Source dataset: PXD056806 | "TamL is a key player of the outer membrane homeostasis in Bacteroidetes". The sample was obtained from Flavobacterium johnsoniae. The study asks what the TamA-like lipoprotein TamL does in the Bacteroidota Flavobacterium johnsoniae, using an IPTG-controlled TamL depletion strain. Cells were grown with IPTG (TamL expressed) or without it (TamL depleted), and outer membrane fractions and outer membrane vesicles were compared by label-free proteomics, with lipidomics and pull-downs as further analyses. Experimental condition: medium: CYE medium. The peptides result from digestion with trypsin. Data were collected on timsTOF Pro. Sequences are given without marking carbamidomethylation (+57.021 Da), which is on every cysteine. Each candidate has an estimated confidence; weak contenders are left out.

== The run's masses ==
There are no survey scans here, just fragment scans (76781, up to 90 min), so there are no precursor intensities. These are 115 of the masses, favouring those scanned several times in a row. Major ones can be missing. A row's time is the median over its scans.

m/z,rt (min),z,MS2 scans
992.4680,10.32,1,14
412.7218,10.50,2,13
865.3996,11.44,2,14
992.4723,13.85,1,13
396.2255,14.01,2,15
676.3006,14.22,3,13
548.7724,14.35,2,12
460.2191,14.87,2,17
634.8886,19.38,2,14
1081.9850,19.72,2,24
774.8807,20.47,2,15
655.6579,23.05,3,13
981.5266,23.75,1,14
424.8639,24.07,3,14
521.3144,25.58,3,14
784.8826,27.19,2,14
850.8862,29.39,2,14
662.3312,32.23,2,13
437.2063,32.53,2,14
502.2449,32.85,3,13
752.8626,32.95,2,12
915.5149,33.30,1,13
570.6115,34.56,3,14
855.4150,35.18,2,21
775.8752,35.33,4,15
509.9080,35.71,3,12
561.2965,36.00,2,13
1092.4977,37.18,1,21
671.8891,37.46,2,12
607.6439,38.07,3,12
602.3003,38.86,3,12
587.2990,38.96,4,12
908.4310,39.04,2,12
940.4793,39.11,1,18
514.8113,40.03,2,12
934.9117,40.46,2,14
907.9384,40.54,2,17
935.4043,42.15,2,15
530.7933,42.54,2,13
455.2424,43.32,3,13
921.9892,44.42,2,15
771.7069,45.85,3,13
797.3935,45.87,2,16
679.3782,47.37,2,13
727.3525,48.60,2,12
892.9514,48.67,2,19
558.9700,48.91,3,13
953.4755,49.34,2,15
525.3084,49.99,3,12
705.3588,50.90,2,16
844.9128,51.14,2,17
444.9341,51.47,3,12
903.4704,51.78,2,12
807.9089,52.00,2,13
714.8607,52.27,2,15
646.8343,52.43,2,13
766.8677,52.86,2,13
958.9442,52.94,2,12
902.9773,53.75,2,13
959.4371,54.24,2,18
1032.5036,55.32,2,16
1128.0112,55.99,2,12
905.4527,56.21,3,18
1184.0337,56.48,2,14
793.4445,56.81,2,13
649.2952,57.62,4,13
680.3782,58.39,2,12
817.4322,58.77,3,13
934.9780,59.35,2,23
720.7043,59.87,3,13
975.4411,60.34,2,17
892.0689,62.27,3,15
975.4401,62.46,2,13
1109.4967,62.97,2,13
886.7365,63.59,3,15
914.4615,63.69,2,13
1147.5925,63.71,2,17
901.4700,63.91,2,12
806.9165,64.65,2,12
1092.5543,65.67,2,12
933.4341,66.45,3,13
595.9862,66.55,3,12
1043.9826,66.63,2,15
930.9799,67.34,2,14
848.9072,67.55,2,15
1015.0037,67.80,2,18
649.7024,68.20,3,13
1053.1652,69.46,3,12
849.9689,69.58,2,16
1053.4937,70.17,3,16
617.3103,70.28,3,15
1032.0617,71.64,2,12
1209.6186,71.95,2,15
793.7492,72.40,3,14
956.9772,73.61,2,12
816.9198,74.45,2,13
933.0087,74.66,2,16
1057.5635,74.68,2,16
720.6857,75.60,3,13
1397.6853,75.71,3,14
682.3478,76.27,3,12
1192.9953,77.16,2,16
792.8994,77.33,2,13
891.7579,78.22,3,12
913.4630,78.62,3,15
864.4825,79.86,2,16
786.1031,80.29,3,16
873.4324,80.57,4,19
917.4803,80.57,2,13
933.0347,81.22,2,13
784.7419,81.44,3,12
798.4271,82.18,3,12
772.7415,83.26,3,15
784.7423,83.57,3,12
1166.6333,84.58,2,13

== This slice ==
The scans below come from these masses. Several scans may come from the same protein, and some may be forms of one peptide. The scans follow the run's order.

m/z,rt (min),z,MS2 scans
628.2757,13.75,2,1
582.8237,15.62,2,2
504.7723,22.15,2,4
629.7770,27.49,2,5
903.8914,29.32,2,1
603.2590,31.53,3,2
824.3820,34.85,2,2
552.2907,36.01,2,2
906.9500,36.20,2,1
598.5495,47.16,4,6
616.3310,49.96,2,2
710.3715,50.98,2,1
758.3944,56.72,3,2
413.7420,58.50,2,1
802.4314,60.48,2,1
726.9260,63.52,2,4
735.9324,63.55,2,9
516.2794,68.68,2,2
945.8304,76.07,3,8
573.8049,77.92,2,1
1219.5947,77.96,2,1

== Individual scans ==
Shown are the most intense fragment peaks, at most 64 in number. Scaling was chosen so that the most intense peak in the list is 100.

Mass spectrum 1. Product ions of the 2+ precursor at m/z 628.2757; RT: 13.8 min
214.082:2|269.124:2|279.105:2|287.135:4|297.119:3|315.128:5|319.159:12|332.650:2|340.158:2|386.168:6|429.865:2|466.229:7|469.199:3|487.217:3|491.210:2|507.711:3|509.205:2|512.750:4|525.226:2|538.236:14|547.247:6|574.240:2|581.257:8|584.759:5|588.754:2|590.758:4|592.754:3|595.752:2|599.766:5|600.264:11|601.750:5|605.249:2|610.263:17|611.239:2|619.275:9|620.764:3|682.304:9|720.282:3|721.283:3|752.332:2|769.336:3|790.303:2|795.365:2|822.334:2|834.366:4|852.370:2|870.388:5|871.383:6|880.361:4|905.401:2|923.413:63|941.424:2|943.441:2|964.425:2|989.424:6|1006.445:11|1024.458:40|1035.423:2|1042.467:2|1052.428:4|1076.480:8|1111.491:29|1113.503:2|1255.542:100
Assignment: GSSTAT(-h2o)STDFDGK
Match probability: 65%
Next best: GSST(-h2o)ATSTDFDGK (15%)
The doubt is over which residue is modified.
From: SusC-like TonB-dependent receptor (Fjoh_0736, A5FLZ8), if the peptide is right
Assigned peaks (best match): 214.082 b_3-18; 315.128 b_4-18; 319.159 y_3; 332.650 y_6-18(2+); 386.168 b_5-18; 466.229 y_4; 469.199 b_6-18; 487.217 b_6; 547.247 y_11-18(2+); 574.240 b_7; 581.257 y_5; 590.758 y_12-18(2+); 599.766 y_12(2+); 619.275 precursor-18(2+); 682.304 y_6; 769.336 y_7; 834.366 y_8-18; 852.370 y_8; 905.401 y_9-18; 923.413 y_9; 1006.445 y_10-18; 1024.458 y_10; 1052.428 b_11; 1111.491 y_11; 1255.542 precursor

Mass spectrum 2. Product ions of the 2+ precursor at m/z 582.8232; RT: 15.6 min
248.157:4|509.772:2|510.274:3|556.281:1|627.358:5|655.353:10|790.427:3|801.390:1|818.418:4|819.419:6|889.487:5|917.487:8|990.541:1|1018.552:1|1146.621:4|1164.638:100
Assignment: RNTPSVYVTK
Match probability: 99%
Next best: none found
From: SusC-like TonB-dependent receptor (Fjoh_0736, A5FLZ8)
Assigned peaks: 248.157 y_2; 509.772 b_9(2+); 556.281 b_5; 627.358 a_6; 655.353 b_6; 790.427 a_7; 801.390 b_7-17; 818.418 b_7; 889.487 a_8; 917.487 b_8; 990.541 y_9-18; 1164.638 precursor

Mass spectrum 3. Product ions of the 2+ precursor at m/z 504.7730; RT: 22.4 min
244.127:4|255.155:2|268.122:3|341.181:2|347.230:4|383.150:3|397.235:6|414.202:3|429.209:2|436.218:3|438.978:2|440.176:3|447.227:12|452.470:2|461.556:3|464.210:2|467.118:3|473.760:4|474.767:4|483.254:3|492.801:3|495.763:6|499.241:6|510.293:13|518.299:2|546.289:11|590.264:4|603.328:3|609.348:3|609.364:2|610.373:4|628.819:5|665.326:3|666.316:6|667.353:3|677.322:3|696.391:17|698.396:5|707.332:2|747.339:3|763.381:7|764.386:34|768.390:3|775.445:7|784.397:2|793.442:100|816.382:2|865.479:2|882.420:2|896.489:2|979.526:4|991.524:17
Assignment: NTPSVYVTK
Match probability: 99%
Next best: none found
From: SusC-like TonB-dependent receptor (Fjoh_0736, A5FLZ8)
Assigned peaks: 347.230 y_3; 383.150 b_4-17; 447.227 int(PSVY); 495.763 precursor-18(2+); 510.293 y_4; 546.289 int(PSVYV); 609.364 y_5; 696.391 y_6; 775.445 y_7-18; 793.442 y_7

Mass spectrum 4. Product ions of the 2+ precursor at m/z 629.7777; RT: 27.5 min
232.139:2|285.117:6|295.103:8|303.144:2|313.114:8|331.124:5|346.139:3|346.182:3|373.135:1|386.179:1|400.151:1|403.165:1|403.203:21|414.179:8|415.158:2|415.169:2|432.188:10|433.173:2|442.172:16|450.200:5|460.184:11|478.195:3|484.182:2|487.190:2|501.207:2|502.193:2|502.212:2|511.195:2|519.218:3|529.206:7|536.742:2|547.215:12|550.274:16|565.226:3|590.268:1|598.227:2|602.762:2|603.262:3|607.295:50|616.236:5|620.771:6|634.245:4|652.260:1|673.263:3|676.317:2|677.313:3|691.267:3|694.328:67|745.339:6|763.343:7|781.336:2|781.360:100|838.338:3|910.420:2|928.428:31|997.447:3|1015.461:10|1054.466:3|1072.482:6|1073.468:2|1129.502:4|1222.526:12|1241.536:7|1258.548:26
Assignment: EGGSFSSGFGNGR
Match probability: 99%
Next best: none found
From: SusC-like TonB-dependent receptor (Fjoh_0736, A5FLZ8)
Assigned peaks: 232.139 y_2; 313.114 b_4-18; 331.124 b_4; 346.182 y_3; 386.179 y_4-17; 403.203 y_4; 450.200 a_5; 460.184 b_5-18; 478.195 b_5; 536.742 y_11(2+); 547.215 b_6-18; 550.274 y_5; 565.226 b_6; 590.268 y_6-17; 607.295 y_6; 620.771 precursor-18(2+); 634.245 b_7-18; 652.260 b_7; 676.317 y_7-18; 691.267 b_8-18; 694.328 y_7; 763.343 y_8-18; 781.360 y_8; 838.338 b_9-18; 910.420 y_9-18; 928.428 y_9; 997.447 y_10-18; 1015.461 y_10; 1054.466 y_11-18; 1072.482 y_11; 1129.502 y_12; 1258.548 precursor

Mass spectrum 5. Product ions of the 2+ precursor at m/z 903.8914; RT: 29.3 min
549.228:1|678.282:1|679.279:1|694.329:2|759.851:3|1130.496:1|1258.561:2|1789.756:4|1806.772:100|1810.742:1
Assignment: SSDMKEGGSFSSGFGNGR
Match probability: 60%
Next best: none found
From: SusC-like TonB-dependent receptor (Fjoh_0736, A5FLZ8), if the peptide is right
Assigned peaks: 549.228 b_5; 678.282 b_6; 694.329 y_7; 1258.561 y_13; 1806.772 precursor

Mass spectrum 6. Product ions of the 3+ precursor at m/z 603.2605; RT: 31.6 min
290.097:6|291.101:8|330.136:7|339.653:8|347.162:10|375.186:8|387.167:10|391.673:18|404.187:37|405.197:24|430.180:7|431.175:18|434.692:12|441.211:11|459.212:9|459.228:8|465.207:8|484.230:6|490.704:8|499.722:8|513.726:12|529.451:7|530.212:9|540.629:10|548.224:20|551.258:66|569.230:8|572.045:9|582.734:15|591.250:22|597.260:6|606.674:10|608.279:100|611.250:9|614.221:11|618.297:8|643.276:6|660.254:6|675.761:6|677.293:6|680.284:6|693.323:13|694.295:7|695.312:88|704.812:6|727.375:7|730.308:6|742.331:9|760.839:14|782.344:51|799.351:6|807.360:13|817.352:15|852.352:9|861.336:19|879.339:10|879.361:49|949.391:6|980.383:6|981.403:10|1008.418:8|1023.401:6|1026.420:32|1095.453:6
Assignment: SSDMKEGGSFSSGFGN(deam)GR
Match probability: 85%
Next best: none found
From: SusC-like TonB-dependent receptor (Fjoh_0736, A5FLZ8)
Assigned peaks: 290.097 b_3; 330.136 y_3-17; 347.162 y_3; 387.167 y_4-17; 391.673 y_8(2+); 404.187 y_4; 431.175 b_9-18(2+); 465.207 y_9(2+); 499.722 y_10-18(2+); 548.224 b_11-18(2+); 551.258 y_5; 591.250 y_6-17; 597.260 precursor-18(3+); 608.279 y_6; 660.254 b_6-18; 677.293 y_7-18; 695.312 y_7; 782.344 y_8; 817.352 y_16(2+); 852.352 y_17-17(2+); 861.336 b_9-18; 879.361 b_9; 1008.418 b_10-18; 1026.420 b_10; 1095.453 b_11-18

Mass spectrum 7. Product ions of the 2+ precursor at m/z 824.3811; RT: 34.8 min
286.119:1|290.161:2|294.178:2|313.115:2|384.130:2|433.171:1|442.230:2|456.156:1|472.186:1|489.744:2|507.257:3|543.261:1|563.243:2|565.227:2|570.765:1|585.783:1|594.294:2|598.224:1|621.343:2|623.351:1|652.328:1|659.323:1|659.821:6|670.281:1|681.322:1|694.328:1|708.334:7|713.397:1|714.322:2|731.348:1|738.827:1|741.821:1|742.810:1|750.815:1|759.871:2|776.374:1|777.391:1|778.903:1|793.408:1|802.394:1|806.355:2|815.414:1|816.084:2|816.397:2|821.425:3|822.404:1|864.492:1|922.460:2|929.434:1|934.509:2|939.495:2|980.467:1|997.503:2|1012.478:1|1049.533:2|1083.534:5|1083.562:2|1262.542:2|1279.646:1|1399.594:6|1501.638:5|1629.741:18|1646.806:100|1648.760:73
Compared with scan 4, the neutral mass is about 389.21 Da heavier. The peaks in common include that scan's b_6. Moved by the same mass, divided by the ion's charge: that scan's y_2 to 621.343 (y_5 here), y_5 to 939.495 (y_8 here), y_7 to 1083.534 (y_10 here), y_11(2+) to 731.348 (y_14(2+) here).
Assignment: EGGSFSSGFGNGRNFK
Match probability: 90%
Next best: none found
From: SusC-like TonB-dependent receptor (Fjoh_0736, A5FLZ8)
Assigned peaks: 294.178 y_2; 313.115 b_4-18; 565.227 b_6; 585.783 y_11(2+); 621.343 y_5; 659.323 y_12(2+); 694.328 y_13-17(2+); 731.348 y_14(2+); 742.810 b_15-17(2+); 759.871 y_15(2+); 922.460 y_8-17; 939.495 y_8; 1083.534 y_10; 1501.638 b_15

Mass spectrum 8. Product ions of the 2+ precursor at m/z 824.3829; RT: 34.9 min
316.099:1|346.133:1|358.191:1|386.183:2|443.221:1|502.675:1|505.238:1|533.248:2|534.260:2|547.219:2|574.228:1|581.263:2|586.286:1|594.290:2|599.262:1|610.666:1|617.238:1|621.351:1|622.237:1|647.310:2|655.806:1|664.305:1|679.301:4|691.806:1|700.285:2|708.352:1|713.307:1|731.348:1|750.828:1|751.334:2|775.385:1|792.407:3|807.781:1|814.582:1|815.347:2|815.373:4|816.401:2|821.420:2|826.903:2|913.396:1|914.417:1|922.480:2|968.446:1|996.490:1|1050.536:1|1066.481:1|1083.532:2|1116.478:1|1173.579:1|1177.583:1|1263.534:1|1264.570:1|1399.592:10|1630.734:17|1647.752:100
Same precursor as scan 7 and at about the same time. Recurring here: scan 7's y_5, y_10 and y_14(2+).
Assignment: EGGSFSSGFGNGRNFK
Match probability: 90%
Next best: none found
From: SusC-like TonB-dependent receptor (Fjoh_0736, A5FLZ8)
Assigned peaks: 547.219 b_6-18; 621.351 y_5; 731.348 y_14(2+); 751.334 b_15(2+); 775.385 y_7-17; 792.407 y_7; 815.373 precursor-18(2+); 996.490 y_9; 1083.532 y_10; 1647.752 precursor

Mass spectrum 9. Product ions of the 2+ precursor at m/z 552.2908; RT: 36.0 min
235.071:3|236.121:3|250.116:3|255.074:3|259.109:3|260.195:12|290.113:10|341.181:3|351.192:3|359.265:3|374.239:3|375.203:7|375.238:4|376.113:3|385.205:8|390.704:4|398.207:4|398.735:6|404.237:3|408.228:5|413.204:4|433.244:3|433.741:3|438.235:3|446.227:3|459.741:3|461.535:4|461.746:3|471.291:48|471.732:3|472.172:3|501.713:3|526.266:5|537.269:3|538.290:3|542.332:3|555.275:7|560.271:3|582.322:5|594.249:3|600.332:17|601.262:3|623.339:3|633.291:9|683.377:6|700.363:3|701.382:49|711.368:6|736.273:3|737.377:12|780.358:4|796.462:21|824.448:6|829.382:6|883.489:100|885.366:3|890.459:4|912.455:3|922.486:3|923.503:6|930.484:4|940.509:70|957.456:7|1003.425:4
Assignment: not identified

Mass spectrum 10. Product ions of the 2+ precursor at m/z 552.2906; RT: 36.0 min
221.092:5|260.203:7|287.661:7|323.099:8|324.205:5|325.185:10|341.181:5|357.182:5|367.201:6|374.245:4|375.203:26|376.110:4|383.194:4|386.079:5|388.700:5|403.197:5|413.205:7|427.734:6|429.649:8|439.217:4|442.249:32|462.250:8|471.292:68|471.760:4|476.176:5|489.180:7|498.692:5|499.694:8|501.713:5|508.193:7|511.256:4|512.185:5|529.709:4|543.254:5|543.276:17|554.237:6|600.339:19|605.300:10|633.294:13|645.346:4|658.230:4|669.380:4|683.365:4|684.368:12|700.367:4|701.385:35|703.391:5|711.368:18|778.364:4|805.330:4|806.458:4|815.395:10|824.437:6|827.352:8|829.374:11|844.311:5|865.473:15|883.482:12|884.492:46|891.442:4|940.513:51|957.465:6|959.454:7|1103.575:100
Assignment: YGS(-h2o)LTEPNIK
Match probability: 85%
Next best: none found
From: SusC-like TonB-dependent receptor (Fjoh_0736, A5FLZ8)
Assigned peaks: 221.092 b_2; 325.185 int(PNI); 341.181 int(GS(-h2o)LT); 374.245 y_3; 375.203 a_4; 403.197 b_4; 413.205 int(S(-h2o)LTE); 442.249 y_8(2+); 462.250 y_9-17(2+); 471.292 y_4; 543.276 precursor-18(2+); 600.339 y_5; 633.294 b_6; 683.365 y_6-18; 684.368 y_6-17; 701.385 y_6; 827.352 b_8-17; 865.473 y_8-18; 883.482 y_8; 940.513 y_9; 957.465 b_9; 1103.575 precursor

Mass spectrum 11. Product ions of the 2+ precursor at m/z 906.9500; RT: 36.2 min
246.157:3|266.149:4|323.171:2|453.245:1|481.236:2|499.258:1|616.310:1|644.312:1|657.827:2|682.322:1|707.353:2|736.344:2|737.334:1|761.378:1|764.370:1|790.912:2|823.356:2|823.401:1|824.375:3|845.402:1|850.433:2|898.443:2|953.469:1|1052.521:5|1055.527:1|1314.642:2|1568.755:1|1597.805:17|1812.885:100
Assignment: NTPSVYVTKSGGGFGDAR
Match probability: 90%
Next best: none found
From: SusC-like TonB-dependent receptor (Fjoh_0736, A5FLZ8)
Assigned peaks: 246.157 y_2; 481.236 b_5-18; 499.258 b_5; 616.310 b_13-17(2+); 644.312 b_6-18; 657.827 y_13(2+); 707.353 y_14(2+); 736.344 y_8; 761.378 b_7; 823.356 y_9; 845.402 b_8-17; 898.443 precursor-17(2+); 1052.521 y_11; 1314.642 y_13; 1597.805 y_16; 1812.885 precursor

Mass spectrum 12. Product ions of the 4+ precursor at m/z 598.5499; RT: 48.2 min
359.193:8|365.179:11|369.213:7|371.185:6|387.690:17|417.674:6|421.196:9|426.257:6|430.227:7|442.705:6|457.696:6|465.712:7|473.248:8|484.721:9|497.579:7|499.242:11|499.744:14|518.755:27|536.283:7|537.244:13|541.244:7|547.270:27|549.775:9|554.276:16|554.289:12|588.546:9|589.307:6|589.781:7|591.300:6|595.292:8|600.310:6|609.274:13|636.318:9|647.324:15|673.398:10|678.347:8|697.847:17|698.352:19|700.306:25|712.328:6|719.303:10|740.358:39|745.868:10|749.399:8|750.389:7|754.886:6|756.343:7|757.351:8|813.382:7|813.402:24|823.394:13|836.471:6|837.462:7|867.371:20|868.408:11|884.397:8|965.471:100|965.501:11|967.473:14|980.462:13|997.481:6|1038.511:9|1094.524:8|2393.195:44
Assignment: NDKHNFQLTVTGAPQWHNQR
Match probability: 99%
Next best: none found
From: SusC-like TonB-dependent receptor (Fjoh_0736, A5FLZ8)
Assigned peaks: 359.193 int(TVTG); 365.179 y_9(3+); 442.705 b_7(2+); 499.242 b_8(2+); 518.755 y_8(2+); 537.244 y_4-17; 547.270 y_9(2+); 549.775 b_9(2+); 554.276 y_4; 609.274 b_5; 647.324 y_11(2+); 678.347 b_12(2+); 697.847 y_12(2+); 698.352 y_12(2+) M+1; 740.358 y_5; 745.868 y_13-17(2+); 756.343 b_6; 867.371 b_7-17; 868.408 y_6; 884.397 b_7; 965.471 y_7; 980.462 b_8-17; 997.481 b_8

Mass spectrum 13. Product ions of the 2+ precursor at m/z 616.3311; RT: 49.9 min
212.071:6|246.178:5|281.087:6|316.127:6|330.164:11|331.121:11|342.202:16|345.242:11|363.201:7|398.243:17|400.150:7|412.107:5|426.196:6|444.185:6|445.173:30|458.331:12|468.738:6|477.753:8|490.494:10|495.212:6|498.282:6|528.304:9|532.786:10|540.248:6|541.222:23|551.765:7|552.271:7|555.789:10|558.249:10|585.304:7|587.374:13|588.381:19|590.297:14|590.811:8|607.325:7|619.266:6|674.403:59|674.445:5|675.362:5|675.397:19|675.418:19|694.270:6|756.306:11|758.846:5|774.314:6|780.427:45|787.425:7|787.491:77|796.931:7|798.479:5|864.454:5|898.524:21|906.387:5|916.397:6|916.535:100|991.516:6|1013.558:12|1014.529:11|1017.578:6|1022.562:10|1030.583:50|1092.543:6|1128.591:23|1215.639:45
Assignment: NSNELSEIVVK
Match probability: 99%
Next best: none found
From: SusC-like TonB-dependent receptor (Fjoh_0736, A5FLZ8)
Assigned peaks: 246.178 y_2; 316.127 b_3; 330.164 int(ELS); 331.121 int(SNE); 342.202 int(EIV); 445.173 b_4; 458.331 y_4; 540.248 b_5-18; 541.222 b_5-17; 558.249 b_5; 587.374 y_5; 607.325 precursor-18(2+); 674.403 y_6; 756.306 b_7-18; 774.314 b_7; 787.491 y_7; 898.524 y_8-18; 916.535 y_8; 1013.558 y_9-17; 1030.583 y_9

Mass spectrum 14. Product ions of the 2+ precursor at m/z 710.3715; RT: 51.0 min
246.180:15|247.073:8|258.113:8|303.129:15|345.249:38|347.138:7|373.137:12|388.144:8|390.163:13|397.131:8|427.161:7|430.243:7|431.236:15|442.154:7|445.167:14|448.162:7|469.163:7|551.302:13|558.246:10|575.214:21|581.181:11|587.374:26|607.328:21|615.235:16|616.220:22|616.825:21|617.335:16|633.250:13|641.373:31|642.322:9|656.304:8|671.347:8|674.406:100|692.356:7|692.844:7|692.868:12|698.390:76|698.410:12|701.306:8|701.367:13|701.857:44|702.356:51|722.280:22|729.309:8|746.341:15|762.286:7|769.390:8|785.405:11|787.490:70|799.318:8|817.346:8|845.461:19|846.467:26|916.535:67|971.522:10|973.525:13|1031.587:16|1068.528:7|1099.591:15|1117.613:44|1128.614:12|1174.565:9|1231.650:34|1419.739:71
Against scan 13, the neutral mass is about 188.08 Da heavier. Recurring here: scan 13's y_2, y_5, y_6, y_7 and y_8. Moved by the same mass: that scan's b_4 to 633.250 (b_6 here), b_5 to 746.341 (b_7 here).
Assignment: TSNSNELSEIVVK
Match probability: 99%
Next best: none found
From: SusC-like TonB-dependent receptor (Fjoh_0736, A5FLZ8)
Assigned peaks: 246.180 y_2; 303.129 b_3; 345.249 y_3; 373.137 b_4-17; 390.163 b_4; 445.167 int(NSNE); 587.374 y_5; 607.328 y_11-18(2+); 615.235 b_6-18; 616.220 b_6-17; 633.250 b_6; 674.406 y_6; 701.367 precursor-18(2+); 701.857 precursor-17(2+); 702.356 precursor-17(2+) M+1; 729.309 b_7-17; 746.341 b_7; 787.490 y_7; 916.535 y_8; 1099.591 y_10-18; 1117.613 y_10; 1174.565 b_11; 1231.650 y_11; 1419.739 precursor

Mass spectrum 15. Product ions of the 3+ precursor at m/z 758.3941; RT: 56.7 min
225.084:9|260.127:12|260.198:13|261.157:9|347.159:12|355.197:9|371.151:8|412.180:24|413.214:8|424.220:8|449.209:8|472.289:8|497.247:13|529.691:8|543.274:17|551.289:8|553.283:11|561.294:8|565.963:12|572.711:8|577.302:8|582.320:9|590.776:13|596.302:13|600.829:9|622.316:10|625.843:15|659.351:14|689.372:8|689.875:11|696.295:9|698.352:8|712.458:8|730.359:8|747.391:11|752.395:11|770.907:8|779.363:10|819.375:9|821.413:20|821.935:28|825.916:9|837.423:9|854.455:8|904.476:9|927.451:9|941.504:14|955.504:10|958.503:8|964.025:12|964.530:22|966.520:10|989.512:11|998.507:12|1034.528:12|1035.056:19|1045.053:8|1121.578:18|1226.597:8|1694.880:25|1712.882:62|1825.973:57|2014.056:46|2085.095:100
Assignment: STASTIATYQKYGSLTEPNIK
Match probability: 99%
Next best: none found
From: SusC-like TonB-dependent receptor (Fjoh_0736, A5FLZ8)
Assigned peaks: 260.127 b_3; 260.198 y_2; 347.159 b_4; 543.274 b_6-18; 561.294 b_6; 582.320 y_5-18; 689.372 y_12(2+); 689.875 y_12(2+) M+1; 730.359 b_14(2+); 752.395 precursor-18(3+); 770.907 y_13(2+); 821.413 y_14(2+); 837.423 b_16(2+); 904.476 y_16-18(2+); 941.504 y_9-17; 955.504 y_17-17(2+); 958.503 y_9; 964.025 y_17(2+); 964.530 y_17(2+) M+1; 998.507 y_18-18(2+); 1034.528 y_19-17(2+); 1121.578 y_10; 1694.880 y_15-18; 1712.882 y_15; 1825.973 y_16; 2014.056 y_18; 2085.095 y_19

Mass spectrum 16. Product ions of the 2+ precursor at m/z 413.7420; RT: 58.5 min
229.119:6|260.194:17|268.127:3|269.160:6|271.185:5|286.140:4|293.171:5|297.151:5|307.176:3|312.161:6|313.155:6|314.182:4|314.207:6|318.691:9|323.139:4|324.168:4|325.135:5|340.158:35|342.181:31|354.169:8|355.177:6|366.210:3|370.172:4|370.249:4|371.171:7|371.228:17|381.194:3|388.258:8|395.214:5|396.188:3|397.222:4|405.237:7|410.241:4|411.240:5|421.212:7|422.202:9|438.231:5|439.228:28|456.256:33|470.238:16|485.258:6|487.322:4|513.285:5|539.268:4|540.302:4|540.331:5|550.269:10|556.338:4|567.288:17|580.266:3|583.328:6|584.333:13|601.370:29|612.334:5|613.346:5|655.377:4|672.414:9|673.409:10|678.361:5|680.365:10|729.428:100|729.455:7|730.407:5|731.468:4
Assignment: PGANVQIK
Match probability: 99%
Next best: none found
From: SusC-like TonB-dependent receptor (Fjoh_0736, A5FLZ8)
Assigned peaks: 260.194 y_2; 323.139 b_4-17; 340.158 b_4; 371.228 y_3-17; 388.258 y_3; 405.237 precursor-17(2+); 421.212 b_5-18; 422.202 b_5-17; 439.228 b_5; 487.322 y_4; 550.269 b_6-17; 567.288 b_6; 584.333 y_5-17; 601.370 y_5; 655.377 y_6-17; 672.414 y_6; 680.365 b_7; 729.428 y_7

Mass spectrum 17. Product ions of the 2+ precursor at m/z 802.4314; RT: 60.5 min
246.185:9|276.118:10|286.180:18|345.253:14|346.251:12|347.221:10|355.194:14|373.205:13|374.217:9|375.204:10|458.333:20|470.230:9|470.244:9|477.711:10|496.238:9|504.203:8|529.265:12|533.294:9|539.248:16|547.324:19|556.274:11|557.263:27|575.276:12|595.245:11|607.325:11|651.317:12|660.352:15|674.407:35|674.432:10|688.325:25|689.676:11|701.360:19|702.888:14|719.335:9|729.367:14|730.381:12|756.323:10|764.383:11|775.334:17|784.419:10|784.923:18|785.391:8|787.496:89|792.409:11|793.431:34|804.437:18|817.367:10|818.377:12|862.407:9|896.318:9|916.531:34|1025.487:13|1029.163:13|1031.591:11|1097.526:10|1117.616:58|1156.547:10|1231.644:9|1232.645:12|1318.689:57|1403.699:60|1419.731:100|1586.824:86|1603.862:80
Relative to scan 14, the neutral mass is about 184.12 Da heavier. The peaks in common include scan 14's y_2, y_3, y_6, y_7, y_8, y_10 and y_11. Shifted by that mass: scan 14's b_6 to 817.367 (b_8 here).
Assignment: ALTSNSNELSEIVVK
Match probability: 99%
Next best: none found
From: SusC-like TonB-dependent receptor (Fjoh_0736, A5FLZ8)
Assigned peaks: 246.185 y_2; 286.180 b_3; 345.253 y_3; 355.194 b_4-18; 373.205 b_4; 458.333 y_4; 470.230 b_5-17; 556.274 b_6-18; 557.263 b_6-17; 607.325 y_11-18(2+); 674.407 y_6; 688.325 b_7; 701.360 y_13-18(2+); 787.496 y_7; 793.431 precursor-18(2+); 817.367 b_8; 916.531 y_8; 1117.616 y_10; 1231.644 y_11; 1232.645 y_11 M+1; 1318.689 y_12; 1419.731 y_13

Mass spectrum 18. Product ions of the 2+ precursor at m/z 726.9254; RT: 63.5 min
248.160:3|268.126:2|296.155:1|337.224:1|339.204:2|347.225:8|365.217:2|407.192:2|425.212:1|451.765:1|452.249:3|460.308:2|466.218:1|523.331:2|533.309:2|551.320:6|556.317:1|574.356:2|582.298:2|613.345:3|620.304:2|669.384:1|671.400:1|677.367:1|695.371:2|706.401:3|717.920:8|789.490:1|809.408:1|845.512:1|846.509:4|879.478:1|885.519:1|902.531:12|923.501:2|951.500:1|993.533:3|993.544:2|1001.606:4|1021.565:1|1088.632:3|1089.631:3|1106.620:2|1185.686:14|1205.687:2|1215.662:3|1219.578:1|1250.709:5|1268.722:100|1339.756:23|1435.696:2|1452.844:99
Assignment: LAT(-h2o)PSVGGTINIVTK
Match probability: 90%
Next best: none found
From: SusC-like TonB-dependent receptor (Fjoh_0736, A5FLZ8)
Assigned peaks: 248.160 y_2; 268.126 int(T(-h2o)PS); 337.224 a_4; 347.225 y_3; 365.217 b_4; 451.765 y_9(2+); 452.249 b_5; 460.308 y_4; 533.309 b_6-18; 551.320 b_6; 574.356 y_5; 717.920 precursor-18(2+); 845.512 y_8; 902.531 y_9; 993.533 b_11; 1001.606 y_10; 1088.632 y_11; 1089.631 y_11 M+1; 1106.620 b_12; 1185.686 y_12; 1205.687 b_13; 1250.709 y_13-18; 1268.722 y_13; 1339.756 y_14; 1452.844 precursor

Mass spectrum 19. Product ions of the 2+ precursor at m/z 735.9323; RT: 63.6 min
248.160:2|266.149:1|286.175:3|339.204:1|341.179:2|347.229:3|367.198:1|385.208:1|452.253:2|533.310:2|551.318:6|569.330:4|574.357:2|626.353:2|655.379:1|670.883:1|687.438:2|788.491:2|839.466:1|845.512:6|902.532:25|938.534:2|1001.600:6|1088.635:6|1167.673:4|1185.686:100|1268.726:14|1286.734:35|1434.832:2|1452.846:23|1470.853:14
Relative to scan 18, the neutral mass is about 18.01 Da heavier. Shared peaks include scan 18's y_2, y_3, y_5, y_8, y_9, y_10, y_11 and y_12. Moved by the same mass: scan 18's b_6 to 569.330, y_13 to 1286.734.
Assignment: LATPSVGGTINIVTK
Match probability: 99%
Next best: none found
From: SusC-like TonB-dependent receptor (Fjoh_0736, A5FLZ8)
Assigned peaks: 248.160 y_2; 286.175 b_3; 347.229 y_3; 385.208 int(TPSV); 452.253 b_5-18; 551.318 b_6-18; 569.330 b_6; 574.357 y_5; 626.353 b_7; 687.438 y_6; 788.491 y_7; 845.512 y_8; 902.532 y_9; 1001.600 y_10; 1088.635 y_11; 1167.673 y_12-18; 1185.686 y_12; 1268.726 y_13-18; 1286.734 y_13; 1470.853 precursor

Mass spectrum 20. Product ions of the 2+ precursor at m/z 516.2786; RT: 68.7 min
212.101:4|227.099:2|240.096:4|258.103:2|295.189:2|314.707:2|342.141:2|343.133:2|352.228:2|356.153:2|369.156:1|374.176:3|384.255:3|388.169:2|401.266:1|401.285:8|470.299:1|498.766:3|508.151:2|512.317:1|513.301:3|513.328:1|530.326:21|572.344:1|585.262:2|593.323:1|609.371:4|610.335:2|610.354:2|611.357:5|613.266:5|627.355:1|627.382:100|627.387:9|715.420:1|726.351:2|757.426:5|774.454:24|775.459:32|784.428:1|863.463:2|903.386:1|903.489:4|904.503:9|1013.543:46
Assignment: QEFPEILR
Match probability: 99%
Next best: none found
From: SusC-like TonB-dependent receptor (Fjoh_0736, A5FLZ8)
Assigned peaks: 240.096 b_2-18; 384.255 y_3-17; 401.285 y_3; 512.317 y_4-18; 513.301 y_4-17; 530.326 y_4; 609.371 y_5-18; 610.354 y_5-17; 613.266 b_5-18; 627.382 y_5; 726.351 b_6-18; 757.426 y_6-17; 774.454 y_6; 903.489 y_7

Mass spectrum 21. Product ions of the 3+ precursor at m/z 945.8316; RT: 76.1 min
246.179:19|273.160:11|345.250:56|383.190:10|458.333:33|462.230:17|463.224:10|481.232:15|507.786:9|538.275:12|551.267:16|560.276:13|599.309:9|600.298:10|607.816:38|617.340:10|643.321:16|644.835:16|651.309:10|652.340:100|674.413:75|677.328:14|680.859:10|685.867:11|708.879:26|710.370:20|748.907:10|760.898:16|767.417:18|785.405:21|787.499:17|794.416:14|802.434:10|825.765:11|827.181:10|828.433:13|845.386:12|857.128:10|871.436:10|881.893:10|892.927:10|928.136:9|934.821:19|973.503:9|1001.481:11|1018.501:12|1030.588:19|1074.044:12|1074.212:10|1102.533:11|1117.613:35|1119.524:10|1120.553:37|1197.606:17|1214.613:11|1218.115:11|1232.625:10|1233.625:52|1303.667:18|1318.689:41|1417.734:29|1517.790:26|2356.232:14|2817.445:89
Relative to scan 17, the neutral mass is about 1231.62 Da heavier. The peaks in common include that scan's y_2, y_3, y_4, y_6, y_7, y_10 and y_12. Shifted by that mass: that scan's b_3 to 1517.790 (b_16 here).
Assignment: FTVNGGTANVGTIALTSNSNELSEIVVK
Match probability: 99%
Next best: none found
From: SusC-like TonB-dependent receptor (Fjoh_0736, A5FLZ8)
Assigned peaks: 246.179 y_2; 345.250 y_3; 458.333 y_4; 462.230 b_4; 607.816 y_11-17(2+); 674.413 y_6; 677.328 b_7; 710.370 y_13(2+); 787.499 y_7; 802.434 y_15(2+); 845.386 b_9-17; 1001.481 b_11-17; 1018.501 b_11; 1030.588 y_9; 1102.533 b_12-17; 1117.613 y_10; 1119.524 b_12; 1214.613 b_13-18; 1232.625 b_13; 1303.667 b_14; 1318.689 y_12; 1517.790 b_16; 2356.232 y_24-18

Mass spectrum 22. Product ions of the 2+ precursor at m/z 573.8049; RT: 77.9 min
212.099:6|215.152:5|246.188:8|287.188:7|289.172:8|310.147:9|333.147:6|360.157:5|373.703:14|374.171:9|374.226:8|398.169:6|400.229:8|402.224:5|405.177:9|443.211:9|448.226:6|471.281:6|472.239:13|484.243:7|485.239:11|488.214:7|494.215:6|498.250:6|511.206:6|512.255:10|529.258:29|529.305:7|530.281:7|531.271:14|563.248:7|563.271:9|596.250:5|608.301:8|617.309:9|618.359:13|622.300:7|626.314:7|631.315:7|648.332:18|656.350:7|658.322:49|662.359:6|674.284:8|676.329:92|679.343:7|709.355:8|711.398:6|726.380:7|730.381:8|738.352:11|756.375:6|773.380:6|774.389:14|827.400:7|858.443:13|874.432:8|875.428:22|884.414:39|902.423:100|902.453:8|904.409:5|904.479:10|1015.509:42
Assignment: LGTQEFPEIL
Match probability: 98%
Next best: none found
From: SusC-like TonB-dependent receptor (Fjoh_0736, A5FLZ8)
Assigned peaks: 374.171 int(EFP); 374.226 y_3; 405.177 int(QEF); 471.281 y_4; 529.258 b_5; 648.332 a_6; 658.322 b_6-18; 676.329 b_6; 773.380 b_7; 874.432 a_8; 884.414 b_8-18; 902.423 b_8; 1015.509 b_9

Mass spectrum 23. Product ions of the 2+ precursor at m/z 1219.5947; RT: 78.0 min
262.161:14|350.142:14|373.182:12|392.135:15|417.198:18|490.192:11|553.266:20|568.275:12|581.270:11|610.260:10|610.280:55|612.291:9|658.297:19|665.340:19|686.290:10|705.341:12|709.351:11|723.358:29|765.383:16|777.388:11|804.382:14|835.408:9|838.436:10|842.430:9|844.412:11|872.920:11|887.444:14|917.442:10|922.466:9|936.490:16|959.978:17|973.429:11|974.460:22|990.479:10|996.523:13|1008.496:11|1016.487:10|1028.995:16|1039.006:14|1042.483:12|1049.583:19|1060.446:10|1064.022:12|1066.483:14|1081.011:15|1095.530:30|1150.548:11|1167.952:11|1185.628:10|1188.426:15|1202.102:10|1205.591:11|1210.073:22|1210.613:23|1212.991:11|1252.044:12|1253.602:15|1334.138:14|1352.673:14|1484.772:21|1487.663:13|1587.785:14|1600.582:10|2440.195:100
Assignment: FTLN(deam)STTSTGEIVISYLGYENK
Match probability: 55%
Next best: none found
From: SusC-like TonB-dependent receptor (Fjoh_0736, A5FLZ8), if the peptide is right
Assigned peaks: 417.198 int(TLN(deam)S); 553.266 y_4; 610.280 y_5; 723.358 y_6; 887.444 y_16(2+); 1039.006 y_19(2+); 1095.530 y_20(2+); 1185.628 y_10; 1210.613 precursor-18(2+); 1253.602 b_12; 1352.673 b_13; 1484.772 y_13

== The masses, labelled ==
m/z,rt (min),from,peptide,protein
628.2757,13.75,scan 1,GSSTAT(-h2o)STDFDGK (uncertain),"SusC-like TonB-dependent receptor (A5FLZ8), if the peptide is right"
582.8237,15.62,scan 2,RNTPSVYVTK,SusC-like TonB-dependent receptor (A5FLZ8)
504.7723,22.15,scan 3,NTPSVYVTK,SusC-like TonB-dependent receptor (A5FLZ8)
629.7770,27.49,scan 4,EGGSFSSGFGNGR,SusC-like TonB-dependent receptor (A5FLZ8)
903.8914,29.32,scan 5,SSDMKEGGSFSSGFGNGR (uncertain),"SusC-like TonB-dependent receptor (A5FLZ8), if the peptide is right"
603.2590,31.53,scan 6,SSDMKEGGSFSSGFGN(deam)GR,SusC-like TonB-dependent receptor (A5FLZ8)
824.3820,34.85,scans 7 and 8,EGGSFSSGFGNGRNFK,SusC-like TonB-dependent receptor (A5FLZ8)
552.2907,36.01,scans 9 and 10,YGS(-h2o)LTEPNIK,SusC-like TonB-dependent receptor (A5FLZ8)
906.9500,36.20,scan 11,NTPSVYVTKSGGGFGDAR,SusC-like TonB-dependent receptor (A5FLZ8)
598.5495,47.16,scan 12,NDKHNFQLTVTGAPQWHNQR,SusC-like TonB-dependent receptor (A5FLZ8)
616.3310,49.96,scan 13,NSNELSEIVVK,SusC-like TonB-dependent receptor (A5FLZ8)
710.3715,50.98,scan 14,TSNSNELSEIVVK,SusC-like TonB-dependent receptor (A5FLZ8)
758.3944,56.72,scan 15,STASTIATYQKYGSLTEPNIK,SusC-like TonB-dependent receptor (A5FLZ8)
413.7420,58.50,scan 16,PGANVQIK,SusC-like TonB-dependent receptor (A5FLZ8)
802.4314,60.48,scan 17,ALTSNSNELSEIVVK,SusC-like TonB-dependent receptor (A5FLZ8)
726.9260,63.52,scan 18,LAT(-h2o)PSVGGTINIVTK,SusC-like TonB-dependent receptor (A5FLZ8)
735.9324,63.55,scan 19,LATPSVGGTINIVTK,SusC-like TonB-dependent receptor (A5FLZ8)
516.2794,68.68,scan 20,QEFPEILR,SusC-like TonB-dependent receptor (A5FLZ8)
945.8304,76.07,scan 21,FTVNGGTANVGTIALTSNSNELSEIVVK,SusC-like TonB-dependent receptor (A5FLZ8)
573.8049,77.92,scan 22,LGTQEFPEIL,SusC-like TonB-dependent receptor (A5FLZ8)
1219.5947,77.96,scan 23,FTLN(deam)STTSTGEIVISYLGYENK (uncertain),"SusC-like TonB-dependent receptor (A5FLZ8), if the peptide is right"

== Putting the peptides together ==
- Scans 2, 3, 4, 6, 7, 8, 10, 11, 12, 13, 14, 15, 16, 17, 18, 19, 20, 21 and 22: 17 peptides of SusC-like TonB-dependent receptor (Fjoh_0736, A5FLZ8). These scans cover residues 38-45, 84-111, 139-167, 221-256 and 305-345 of its 942 residues. Scans 1, 5 and 23 may belong here too.